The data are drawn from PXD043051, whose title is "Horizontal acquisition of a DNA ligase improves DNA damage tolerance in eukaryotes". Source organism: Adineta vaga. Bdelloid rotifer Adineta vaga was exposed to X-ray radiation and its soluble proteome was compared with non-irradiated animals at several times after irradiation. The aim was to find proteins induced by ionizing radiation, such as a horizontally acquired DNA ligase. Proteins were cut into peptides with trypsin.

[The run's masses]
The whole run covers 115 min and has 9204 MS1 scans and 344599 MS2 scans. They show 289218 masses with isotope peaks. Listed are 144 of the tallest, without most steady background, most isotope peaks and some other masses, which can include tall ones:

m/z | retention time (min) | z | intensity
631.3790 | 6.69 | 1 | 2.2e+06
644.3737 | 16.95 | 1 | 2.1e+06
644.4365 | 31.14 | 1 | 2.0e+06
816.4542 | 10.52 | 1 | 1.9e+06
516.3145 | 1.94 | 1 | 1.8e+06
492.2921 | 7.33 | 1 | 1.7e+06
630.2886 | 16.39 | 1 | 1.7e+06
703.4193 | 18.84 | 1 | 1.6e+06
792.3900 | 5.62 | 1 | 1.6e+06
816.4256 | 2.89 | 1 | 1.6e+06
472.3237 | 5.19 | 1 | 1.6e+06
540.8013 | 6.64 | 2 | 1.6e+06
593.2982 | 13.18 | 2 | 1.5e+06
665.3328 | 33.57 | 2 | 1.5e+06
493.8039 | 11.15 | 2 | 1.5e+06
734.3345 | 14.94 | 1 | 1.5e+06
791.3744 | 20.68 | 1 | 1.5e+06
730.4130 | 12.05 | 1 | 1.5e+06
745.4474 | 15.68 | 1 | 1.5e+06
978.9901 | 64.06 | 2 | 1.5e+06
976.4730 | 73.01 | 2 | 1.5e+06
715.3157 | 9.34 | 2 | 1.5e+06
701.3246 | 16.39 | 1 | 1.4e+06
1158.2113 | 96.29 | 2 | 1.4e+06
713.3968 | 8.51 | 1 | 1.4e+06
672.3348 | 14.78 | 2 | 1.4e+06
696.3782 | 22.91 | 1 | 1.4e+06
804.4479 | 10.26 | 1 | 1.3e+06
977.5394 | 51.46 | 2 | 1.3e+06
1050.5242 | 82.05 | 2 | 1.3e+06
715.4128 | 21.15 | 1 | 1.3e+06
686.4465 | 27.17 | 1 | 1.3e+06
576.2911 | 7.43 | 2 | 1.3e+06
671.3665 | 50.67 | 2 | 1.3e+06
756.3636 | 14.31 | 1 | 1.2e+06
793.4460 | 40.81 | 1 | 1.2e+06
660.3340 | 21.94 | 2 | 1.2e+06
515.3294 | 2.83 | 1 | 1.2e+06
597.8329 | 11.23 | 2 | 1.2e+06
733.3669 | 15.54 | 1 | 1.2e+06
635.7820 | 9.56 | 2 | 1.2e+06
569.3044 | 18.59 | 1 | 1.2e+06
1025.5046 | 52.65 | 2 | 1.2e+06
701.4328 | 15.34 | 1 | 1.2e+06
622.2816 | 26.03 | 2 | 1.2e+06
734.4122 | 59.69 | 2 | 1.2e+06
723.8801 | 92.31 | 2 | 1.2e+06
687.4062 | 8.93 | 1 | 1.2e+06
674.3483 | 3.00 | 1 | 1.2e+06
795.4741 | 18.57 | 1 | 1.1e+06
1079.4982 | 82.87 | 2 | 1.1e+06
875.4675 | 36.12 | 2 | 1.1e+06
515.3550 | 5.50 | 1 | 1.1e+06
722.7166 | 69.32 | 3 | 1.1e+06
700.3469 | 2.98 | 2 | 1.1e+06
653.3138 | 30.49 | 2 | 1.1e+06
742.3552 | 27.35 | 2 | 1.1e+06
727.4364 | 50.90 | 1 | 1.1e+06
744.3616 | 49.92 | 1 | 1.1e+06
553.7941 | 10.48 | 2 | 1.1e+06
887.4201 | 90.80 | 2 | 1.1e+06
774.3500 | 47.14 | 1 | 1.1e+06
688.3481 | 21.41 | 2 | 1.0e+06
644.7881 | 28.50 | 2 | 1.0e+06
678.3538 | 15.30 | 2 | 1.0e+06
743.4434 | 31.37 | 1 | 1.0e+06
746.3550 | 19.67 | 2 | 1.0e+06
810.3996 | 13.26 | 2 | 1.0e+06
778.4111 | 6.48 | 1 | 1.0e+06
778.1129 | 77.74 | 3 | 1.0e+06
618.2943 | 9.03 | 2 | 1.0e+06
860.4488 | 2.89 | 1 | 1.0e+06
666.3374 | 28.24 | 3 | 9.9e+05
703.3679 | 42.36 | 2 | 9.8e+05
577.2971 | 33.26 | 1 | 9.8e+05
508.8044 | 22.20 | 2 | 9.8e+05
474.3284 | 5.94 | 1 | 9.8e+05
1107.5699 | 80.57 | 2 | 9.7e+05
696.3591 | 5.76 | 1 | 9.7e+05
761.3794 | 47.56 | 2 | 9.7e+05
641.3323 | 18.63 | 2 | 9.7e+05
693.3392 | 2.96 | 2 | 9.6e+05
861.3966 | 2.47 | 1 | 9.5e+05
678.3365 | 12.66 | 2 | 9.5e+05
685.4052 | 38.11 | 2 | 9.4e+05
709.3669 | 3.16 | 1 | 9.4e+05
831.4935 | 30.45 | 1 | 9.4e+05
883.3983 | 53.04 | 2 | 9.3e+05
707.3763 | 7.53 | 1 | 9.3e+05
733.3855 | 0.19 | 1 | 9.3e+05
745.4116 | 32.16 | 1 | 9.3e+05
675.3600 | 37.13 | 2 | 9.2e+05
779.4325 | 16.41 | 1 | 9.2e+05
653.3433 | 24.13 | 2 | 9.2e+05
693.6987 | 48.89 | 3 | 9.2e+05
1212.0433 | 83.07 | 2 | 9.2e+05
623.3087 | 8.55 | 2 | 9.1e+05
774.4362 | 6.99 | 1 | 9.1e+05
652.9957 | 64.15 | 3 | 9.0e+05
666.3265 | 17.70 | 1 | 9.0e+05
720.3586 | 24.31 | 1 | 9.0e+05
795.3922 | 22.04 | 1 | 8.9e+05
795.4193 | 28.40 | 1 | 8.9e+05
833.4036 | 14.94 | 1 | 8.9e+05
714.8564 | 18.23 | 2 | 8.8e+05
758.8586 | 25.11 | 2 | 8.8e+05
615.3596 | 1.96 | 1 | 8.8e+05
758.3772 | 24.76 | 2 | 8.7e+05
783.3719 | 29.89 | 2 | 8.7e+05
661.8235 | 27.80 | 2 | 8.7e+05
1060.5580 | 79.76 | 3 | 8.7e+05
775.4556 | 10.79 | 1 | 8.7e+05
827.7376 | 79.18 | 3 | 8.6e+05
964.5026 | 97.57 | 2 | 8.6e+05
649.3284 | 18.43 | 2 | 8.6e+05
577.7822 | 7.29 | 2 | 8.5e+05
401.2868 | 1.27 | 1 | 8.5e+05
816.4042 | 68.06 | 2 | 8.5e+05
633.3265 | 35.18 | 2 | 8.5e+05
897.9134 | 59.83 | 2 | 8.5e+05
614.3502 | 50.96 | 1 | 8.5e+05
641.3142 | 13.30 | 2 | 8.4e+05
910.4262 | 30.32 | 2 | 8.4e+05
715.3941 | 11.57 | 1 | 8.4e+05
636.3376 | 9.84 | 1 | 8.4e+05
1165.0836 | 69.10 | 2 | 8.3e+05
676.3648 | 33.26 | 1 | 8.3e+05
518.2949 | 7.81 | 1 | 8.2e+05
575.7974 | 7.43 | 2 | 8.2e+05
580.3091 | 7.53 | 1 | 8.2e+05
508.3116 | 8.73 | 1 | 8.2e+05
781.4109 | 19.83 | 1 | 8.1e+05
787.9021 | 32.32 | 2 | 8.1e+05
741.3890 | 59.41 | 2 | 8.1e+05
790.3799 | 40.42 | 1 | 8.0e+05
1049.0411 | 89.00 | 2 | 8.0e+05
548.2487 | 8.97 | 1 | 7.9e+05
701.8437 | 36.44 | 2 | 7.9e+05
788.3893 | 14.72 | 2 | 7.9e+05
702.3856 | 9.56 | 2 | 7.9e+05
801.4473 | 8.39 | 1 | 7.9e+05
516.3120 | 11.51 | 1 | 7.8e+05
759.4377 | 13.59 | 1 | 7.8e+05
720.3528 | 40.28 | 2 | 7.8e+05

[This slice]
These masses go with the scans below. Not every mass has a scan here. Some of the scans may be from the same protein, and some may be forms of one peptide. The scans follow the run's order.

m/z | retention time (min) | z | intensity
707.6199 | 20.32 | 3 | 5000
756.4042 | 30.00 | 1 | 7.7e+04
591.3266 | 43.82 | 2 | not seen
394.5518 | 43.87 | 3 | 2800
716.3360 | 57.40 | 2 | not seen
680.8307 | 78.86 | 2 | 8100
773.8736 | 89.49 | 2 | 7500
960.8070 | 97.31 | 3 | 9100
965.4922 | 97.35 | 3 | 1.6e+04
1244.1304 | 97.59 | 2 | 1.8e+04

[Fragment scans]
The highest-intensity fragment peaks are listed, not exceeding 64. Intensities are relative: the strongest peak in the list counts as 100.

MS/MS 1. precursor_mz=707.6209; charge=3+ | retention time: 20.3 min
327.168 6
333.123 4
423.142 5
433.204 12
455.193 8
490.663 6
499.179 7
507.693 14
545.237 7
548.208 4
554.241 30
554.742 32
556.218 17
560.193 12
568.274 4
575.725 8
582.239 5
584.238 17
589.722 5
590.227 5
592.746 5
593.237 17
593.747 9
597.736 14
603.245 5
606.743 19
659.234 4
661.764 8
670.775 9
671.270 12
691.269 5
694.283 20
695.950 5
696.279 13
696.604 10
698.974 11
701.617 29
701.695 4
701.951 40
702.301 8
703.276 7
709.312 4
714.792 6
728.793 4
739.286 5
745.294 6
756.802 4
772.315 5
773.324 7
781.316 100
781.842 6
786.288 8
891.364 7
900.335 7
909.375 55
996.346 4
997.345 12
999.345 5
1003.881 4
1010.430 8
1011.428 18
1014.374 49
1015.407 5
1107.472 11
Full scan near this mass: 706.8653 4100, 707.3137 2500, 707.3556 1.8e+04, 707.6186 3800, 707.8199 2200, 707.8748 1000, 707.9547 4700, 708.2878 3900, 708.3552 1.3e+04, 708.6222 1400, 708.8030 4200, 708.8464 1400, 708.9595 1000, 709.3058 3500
First choice: FDC[+57.0215]HPENNPTESTC[+57.0215]E[+57.0215]AR
Posterior probability: 50%
Not ruled out: FDC[+57.0215]HPENNPTE[+57.0215]STC[+57.0215]EAR [25%]
What each peak is, assuming the first: y7 at 909.375, y7^2 at 455.193, y8 at 1010.430, y9 at 1107.472, y9^2 at 554.241, b4 at 560.193, b6 at 786.288, b7 at 900.335, b8 at 1014.374, b8^2 at 507.693, b9^2 at 556.218, b10^2 at 606.743, b11^2 at 671.270, b12^2 at 714.792, y7-18 at 891.364, y9-18^2 at 545.237, y13-18^2 at 772.315, b8-17 at 997.345, b8-17^2 at 499.179, b10-18^2 at 597.736, b13-17^2 at 756.802, parent-18^3 at 701.617, parent-17^3 at 701.951, y9^2 isotope at 554.742

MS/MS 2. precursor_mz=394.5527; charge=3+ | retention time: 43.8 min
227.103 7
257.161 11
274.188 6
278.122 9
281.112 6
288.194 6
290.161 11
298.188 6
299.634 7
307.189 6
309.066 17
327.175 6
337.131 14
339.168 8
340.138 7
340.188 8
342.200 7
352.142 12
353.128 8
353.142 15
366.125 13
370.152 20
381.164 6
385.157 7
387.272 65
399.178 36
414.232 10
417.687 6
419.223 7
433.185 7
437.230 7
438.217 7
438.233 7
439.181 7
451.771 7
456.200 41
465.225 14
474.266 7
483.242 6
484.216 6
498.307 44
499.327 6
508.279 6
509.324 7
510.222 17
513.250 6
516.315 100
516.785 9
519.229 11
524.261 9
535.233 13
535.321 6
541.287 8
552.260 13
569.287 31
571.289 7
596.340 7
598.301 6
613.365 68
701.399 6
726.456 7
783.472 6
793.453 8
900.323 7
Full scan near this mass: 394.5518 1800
First choice: NFHGLPELVR
Posterior probability: 99%
What each peak is: y2 at 274.188, y3 at 387.272, y4 at 516.315, y5 at 613.365, y5^2 at 307.189, y6 at 726.456, y7 at 783.472, b3 at 399.178, b4 at 456.200, b5 at 569.287, y2-17 at 257.161, y4-18 at 498.307, y5-17 at 596.340, y8-18^2 at 451.771, b3-18 at 381.164, b5-17 at 552.260, a5 at 541.287, internal-PE at 227.103, internal-LPE at 340.188, internal-ELV at 342.200

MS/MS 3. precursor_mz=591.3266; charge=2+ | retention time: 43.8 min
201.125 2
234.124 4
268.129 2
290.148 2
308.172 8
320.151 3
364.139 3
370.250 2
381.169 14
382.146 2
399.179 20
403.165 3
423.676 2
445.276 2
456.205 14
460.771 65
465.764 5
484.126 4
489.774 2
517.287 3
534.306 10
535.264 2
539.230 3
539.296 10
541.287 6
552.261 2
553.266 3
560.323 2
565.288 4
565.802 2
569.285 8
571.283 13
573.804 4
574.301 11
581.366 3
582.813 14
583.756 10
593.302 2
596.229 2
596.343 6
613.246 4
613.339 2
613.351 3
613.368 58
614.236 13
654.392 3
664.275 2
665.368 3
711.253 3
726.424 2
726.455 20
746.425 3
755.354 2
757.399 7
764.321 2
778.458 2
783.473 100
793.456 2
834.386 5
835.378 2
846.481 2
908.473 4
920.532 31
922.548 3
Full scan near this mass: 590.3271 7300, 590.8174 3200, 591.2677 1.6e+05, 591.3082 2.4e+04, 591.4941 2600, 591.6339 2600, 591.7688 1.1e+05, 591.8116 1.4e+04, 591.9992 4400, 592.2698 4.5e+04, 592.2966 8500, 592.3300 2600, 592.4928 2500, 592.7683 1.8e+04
Same neutral mass as scan 2, at another charge and at about the same time. The peaks in common include scan 2's b3, b4, b5, y5, y6 and y7.
First choice: NFHGLPELVR
Posterior probability: 99%
What each peak is: y5 at 613.368, y6 at 726.455, y7 at 783.473, y8 at 920.532, y8^2 at 460.771, y9^2 at 534.306, b3 at 399.179, b4 at 456.205, b5 at 569.285, b8 at 908.473, y3-17 at 370.250, y5-17 at 596.343, b3-18 at 381.169, b5-17 at 552.261, a2 at 234.124, a5 at 541.287, parent-17^2 at 582.813, internal-HGL at 308.172

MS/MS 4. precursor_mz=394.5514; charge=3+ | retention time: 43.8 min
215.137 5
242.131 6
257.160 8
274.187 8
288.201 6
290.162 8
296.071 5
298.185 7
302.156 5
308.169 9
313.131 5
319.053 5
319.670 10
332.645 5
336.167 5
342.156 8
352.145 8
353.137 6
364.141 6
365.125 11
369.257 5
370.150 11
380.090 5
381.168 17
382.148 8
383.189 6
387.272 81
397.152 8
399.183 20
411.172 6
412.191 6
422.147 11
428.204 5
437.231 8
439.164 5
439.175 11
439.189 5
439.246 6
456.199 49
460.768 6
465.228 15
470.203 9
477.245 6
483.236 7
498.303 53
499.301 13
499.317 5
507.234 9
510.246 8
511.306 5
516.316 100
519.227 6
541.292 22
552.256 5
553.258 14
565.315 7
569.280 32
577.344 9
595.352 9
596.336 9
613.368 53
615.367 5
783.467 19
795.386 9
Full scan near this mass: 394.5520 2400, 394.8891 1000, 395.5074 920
The same precursor as scan 2 and at about the same time. The peaks in common include scan 2's b3, b4, b5, y2, y3, y4, y5 and y7.
First choice: NFHGLPELVR
Posterior probability: 99%
What each peak is: y2 at 274.187, y3 at 387.272, y4 at 516.316, y5 at 613.368, y7 at 783.467, y8^2 at 460.768, b3 at 399.183, b4 at 456.199, b5 at 569.280, b7 at 795.386, y2-17 at 257.160, y4-18 at 498.303, y5-18 at 595.352, y5-17 at 596.336, y5-18^2 at 298.185, b3-18 at 381.168, b3-17 at 382.148, b4-17 at 439.175, b5-17 at 552.256, a4 at 428.204, a5 at 541.292, internal-HGL at 308.169, internal-FHG at 342.156

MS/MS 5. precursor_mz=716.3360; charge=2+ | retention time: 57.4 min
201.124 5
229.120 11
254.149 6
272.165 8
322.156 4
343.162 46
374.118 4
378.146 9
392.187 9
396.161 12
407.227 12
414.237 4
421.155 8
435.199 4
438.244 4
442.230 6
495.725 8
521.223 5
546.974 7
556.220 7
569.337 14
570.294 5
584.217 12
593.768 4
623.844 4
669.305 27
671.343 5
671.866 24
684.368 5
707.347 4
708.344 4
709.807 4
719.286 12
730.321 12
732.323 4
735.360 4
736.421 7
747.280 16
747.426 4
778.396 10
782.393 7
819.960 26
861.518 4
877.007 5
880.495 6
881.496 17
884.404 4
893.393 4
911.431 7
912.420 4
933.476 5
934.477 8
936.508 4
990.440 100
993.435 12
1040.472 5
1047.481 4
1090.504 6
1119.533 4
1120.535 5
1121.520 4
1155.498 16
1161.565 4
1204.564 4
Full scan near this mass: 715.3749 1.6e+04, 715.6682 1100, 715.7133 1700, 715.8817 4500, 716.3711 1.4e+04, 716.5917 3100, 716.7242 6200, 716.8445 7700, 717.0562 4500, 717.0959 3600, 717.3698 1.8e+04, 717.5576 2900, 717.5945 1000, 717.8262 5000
First choice: DINVPYC[+57.0215]YYPK
Posterior probability: 99%
What each peak is: y3 at 407.227, y4 at 570.294, y5 at 730.321, y6 at 893.393, y7 at 990.440, y7^2 at 495.725, b2 at 229.120, b3 at 343.162, b4 at 442.230, y9-17^2 at 593.768, a2 at 201.124, a4 at 414.237, internal-PYC[+57.0215] at 421.155, internal-PYC[+57.0215]Y at 584.217, internal-PYC[+57.0215]YY at 747.280

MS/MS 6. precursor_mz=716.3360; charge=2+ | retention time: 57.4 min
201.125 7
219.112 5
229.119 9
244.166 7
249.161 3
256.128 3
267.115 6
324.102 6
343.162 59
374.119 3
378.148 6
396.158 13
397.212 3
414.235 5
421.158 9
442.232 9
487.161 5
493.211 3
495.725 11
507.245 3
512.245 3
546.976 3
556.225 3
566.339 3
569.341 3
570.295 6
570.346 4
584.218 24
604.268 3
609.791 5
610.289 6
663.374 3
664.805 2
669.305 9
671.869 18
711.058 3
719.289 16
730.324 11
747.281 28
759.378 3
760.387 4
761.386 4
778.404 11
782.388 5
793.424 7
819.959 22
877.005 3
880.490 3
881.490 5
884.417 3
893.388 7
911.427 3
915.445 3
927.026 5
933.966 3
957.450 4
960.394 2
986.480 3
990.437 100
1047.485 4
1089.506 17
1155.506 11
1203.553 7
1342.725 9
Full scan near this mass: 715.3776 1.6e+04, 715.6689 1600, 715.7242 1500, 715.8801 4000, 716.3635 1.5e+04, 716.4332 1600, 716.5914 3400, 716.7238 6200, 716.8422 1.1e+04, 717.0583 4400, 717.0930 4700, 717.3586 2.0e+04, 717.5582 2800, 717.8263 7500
The same precursor as scan 5 and at about the same time. The peaks in common include that scan's b2, b3, b4, y4, y5, y6, y7 and y7^2.
First choice: DINVPYC[+57.0215]YYPK
Posterior probability: 99%
What each peak is: y2 at 244.166, y4 at 570.295, y5 at 730.324, y6 at 893.388, y7 at 990.437, y7^2 at 495.725, y8 at 1089.506, y9 at 1203.553, b2 at 229.119, b3 at 343.162, b4 at 442.232, a2 at 201.125, a4 at 414.235, internal-YC[+57.0215] at 324.102, internal-PYC[+57.0215] at 421.158, internal-PYC[+57.0215]Y at 584.218, internal-PYC[+57.0215]YY at 747.281

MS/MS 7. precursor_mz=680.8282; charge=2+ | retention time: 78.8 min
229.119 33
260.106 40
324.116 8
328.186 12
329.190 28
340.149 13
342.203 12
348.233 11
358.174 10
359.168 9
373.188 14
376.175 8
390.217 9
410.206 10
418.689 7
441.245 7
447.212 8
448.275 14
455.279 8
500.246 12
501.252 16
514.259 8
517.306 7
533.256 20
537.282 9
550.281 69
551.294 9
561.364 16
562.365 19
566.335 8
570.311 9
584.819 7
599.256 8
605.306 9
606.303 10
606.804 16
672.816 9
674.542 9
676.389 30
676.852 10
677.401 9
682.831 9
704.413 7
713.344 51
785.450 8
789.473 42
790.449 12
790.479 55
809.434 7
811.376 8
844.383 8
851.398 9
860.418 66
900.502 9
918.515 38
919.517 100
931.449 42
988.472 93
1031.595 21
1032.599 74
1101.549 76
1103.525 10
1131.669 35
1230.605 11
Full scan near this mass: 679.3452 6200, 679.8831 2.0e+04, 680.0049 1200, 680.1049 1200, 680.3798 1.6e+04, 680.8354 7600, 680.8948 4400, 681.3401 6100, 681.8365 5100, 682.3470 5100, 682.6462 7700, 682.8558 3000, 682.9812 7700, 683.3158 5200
First choice: MQLGAFYPFMR
Posterior probability: 99%
What each peak is: y4 at 550.281, y5 at 713.344, y6 at 860.418, y7 at 931.449, y8 at 988.472, y9 at 1101.549, b2 at 260.106, b3 at 373.188, b5 at 501.252, b7 at 811.376, y4-17 at 533.256, y10-17^2 at 606.804

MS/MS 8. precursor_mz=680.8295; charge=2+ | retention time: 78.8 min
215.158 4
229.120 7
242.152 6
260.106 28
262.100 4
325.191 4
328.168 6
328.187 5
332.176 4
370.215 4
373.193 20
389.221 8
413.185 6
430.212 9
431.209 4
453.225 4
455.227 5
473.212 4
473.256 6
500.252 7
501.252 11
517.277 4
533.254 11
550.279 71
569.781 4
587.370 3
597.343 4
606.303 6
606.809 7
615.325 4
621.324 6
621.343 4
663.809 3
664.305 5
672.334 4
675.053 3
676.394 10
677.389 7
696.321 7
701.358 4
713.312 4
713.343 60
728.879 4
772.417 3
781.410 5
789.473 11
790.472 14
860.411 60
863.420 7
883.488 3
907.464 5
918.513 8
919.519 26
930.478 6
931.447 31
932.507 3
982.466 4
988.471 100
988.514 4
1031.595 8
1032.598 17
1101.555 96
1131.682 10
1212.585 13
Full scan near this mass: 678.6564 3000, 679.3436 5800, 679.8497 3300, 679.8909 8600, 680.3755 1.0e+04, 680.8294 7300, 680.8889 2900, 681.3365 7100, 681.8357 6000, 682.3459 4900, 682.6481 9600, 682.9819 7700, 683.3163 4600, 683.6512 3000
Same precursor as scan 7 and at about the same time. Recurring here: that scan's b3, b5, y4, y5, y6, y7, y8 and y9.
First choice: MQLGAFYPFMR
Posterior probability: 99%
What each peak is: y3 at 453.225, y4 at 550.279, y5 at 713.343, y6 at 860.411, y7 at 931.447, y8 at 988.471, y9 at 1101.555, b2 at 260.106, b3 at 373.193, b4 at 430.212, b5 at 501.252, y4-17 at 533.254, y5-17 at 696.321, y10-17 at 1212.585, b4-17 at 413.185, a5 at 473.256, internal-QL at 242.152, internal-LGAF at 389.221

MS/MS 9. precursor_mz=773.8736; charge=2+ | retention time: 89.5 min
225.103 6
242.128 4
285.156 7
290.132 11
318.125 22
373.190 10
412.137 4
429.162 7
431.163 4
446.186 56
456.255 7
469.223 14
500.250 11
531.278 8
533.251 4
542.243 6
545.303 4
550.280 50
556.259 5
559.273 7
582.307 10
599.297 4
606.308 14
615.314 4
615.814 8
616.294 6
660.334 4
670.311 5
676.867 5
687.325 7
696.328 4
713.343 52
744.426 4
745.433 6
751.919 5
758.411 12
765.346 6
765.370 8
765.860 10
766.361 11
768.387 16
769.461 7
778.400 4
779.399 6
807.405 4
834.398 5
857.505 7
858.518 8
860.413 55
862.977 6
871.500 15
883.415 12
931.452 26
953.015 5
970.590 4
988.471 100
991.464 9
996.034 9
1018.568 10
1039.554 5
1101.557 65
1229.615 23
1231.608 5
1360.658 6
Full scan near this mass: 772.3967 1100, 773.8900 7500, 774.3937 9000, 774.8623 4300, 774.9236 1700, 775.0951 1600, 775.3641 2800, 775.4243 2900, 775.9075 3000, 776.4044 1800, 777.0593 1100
Against scan 8, this peptide measures about 186.09 Da heavier. Shared peaks include scan 8's y4, y5, y6, y7, y8 and y9. Shifted by that mass: that scan's b2 to 446.186 (b3 here), b3 to 559.273 (b4 here), b4 to 616.294 (b5 here), b5 to 687.325 (b6 here).
First choice: WMQLGAFYPFMR
Posterior probability: 99%
What each peak is: y4 at 550.280, y5 at 713.343, y6 at 860.413, y7 at 931.452, y8 at 988.471, y9 at 1101.557, y10 at 1229.615, y10^2 at 615.314, y11 at 1360.658, b2 at 318.125, b3 at 446.186, b4 at 559.273, b5 at 616.294, b6 at 687.325, b7 at 834.398, y4-17 at 533.251, b3-17 at 429.162, b4-17 at 542.243, a2 at 290.132, a4 at 531.278, internal-MQL at 373.190

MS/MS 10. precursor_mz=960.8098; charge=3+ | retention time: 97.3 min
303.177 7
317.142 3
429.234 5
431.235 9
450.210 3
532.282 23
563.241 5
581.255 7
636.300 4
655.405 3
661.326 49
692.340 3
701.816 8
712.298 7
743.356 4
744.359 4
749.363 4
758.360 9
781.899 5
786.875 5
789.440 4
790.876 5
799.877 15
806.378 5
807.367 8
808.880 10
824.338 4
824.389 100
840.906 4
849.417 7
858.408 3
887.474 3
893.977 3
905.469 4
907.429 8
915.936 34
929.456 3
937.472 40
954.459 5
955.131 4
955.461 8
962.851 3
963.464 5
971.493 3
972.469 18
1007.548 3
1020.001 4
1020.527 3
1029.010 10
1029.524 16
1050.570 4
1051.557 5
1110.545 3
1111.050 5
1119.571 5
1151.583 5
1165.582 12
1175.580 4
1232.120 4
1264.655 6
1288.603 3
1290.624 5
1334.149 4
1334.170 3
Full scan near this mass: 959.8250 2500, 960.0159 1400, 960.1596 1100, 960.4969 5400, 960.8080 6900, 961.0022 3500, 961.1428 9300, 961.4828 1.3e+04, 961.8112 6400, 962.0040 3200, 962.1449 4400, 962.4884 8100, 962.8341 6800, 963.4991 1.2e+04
First choice: SQTTYMPHDILDLTVDLIYETQQR
Posterior probability: 99%
What each peak is: y2 at 303.177, y3 at 431.235, y4 at 532.282, y5 at 661.326, y6 at 824.389, y7 at 937.472, y8 at 1050.570, y9 at 1165.582, y10 at 1264.655, y20^2 at 1232.120, b3 at 317.142, b5 at 581.255, b6 at 712.298, b12^2 at 701.816, b13^2 at 758.360, b14^2 at 808.880, b15^2 at 858.408, b16^2 at 915.936, b17^2 at 972.469, b18^2 at 1029.010, b19^2 at 1110.545, y6-18 at 806.378, y6-17 at 807.367, b5-18 at 563.241, b13-18^2 at 749.363, b14-18^2 at 799.877, b15-18^2 at 849.417, b16-17^2 at 907.429, b17-18^2 at 963.464, b18-18^2 at 1020.001, parent-17^3 at 955.131, internal-DLTV at 429.234, parent-17^3 isotope at 955.461, b19^2 isotope at 1111.050

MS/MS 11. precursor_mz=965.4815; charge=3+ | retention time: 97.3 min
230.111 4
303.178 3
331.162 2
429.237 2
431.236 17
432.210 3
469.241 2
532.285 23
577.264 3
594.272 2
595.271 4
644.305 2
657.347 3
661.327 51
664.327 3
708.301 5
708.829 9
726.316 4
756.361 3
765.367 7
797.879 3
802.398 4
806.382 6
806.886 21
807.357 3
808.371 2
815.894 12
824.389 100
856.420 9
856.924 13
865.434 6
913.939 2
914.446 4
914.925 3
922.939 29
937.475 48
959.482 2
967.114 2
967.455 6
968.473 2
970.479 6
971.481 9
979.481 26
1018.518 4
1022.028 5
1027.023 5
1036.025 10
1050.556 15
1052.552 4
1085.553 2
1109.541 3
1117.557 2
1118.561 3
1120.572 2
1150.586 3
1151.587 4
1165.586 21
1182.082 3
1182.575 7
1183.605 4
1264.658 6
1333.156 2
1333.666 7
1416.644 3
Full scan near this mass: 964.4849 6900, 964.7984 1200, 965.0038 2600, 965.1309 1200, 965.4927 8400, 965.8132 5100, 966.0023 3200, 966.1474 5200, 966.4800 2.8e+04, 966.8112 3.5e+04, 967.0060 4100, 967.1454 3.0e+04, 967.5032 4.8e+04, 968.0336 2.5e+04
First choice: unknown

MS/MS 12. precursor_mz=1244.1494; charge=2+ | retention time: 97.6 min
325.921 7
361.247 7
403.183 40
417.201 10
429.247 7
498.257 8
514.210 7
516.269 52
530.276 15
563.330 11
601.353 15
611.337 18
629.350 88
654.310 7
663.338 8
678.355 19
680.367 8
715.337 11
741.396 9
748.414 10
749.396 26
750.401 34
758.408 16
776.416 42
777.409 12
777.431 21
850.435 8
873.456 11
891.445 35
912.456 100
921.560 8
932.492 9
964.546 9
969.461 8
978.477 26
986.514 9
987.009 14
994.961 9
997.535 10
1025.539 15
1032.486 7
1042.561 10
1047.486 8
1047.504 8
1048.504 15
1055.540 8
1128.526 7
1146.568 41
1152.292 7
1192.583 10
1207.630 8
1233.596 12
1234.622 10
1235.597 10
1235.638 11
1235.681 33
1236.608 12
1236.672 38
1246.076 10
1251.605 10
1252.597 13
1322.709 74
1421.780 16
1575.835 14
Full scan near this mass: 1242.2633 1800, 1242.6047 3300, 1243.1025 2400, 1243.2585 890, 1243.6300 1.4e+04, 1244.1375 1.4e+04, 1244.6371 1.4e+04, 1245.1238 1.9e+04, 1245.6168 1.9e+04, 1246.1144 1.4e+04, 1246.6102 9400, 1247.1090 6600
First choice: [+57.0215]-STGITLFDSSVSPLIYADQFIR
Posterior probability: 30%
What each peak is: y4 at 563.330, y5 at 678.355, y6 at 749.396, y7 at 912.456, y8 at 1025.539, y10 at 1235.681, y11 at 1322.709, y12 at 1421.780, b7 at 777.409, b12 at 1252.597, b15 at 1575.835, b10-18 at 1048.504, parent-17^2 at 1235.638

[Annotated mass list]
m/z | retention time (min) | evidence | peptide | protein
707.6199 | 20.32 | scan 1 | FDC[+57.0215]HPENNPTESTC[+57.0215]E[+57.0215]AR (only a guess) | P-type domain-containing protein (A0A815HZB2), if the peptide is right
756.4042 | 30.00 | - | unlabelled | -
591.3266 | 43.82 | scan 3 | NFHGLPELVR | P-type domain-containing protein (A0A815HZB2)
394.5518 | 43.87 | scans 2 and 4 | NFHGLPELVR | P-type domain-containing protein (A0A815HZB2)
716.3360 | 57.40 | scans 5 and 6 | DINVPYC[+57.0215]YYPK | P-type domain-containing protein (A0A815HZB2)
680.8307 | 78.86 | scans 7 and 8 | MQLGAFYPFMR | P-type domain-containing protein (A0A815HZB2)
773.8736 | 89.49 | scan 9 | WMQLGAFYPFMR | P-type domain-containing protein (A0A815HZB2)
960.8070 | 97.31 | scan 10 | SQTTYMPHDILDLTVDLIYETQQR | P-type domain-containing protein (A0A815HZB2)
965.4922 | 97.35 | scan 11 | unlabelled | -
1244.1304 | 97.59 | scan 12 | [+57.0215]-STGITLFDSSVSPLIYADQFIR (only a guess) | a variant or close relative of P-type domain-containing protein (A0A815HZB2), if the peptide is right

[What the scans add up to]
- Scans 2, 3, 4, 5, 6, 7, 8, 9 and 10: 5 peptides of P-type domain-containing protein (XAT740_LOCUS31801, A0A815HZB2, Adineta ricciae). These scans cover residues 73-83, 107-130, 378-387 and 620-631 of its 2691 residues. Scans 1 and 12 may belong here too.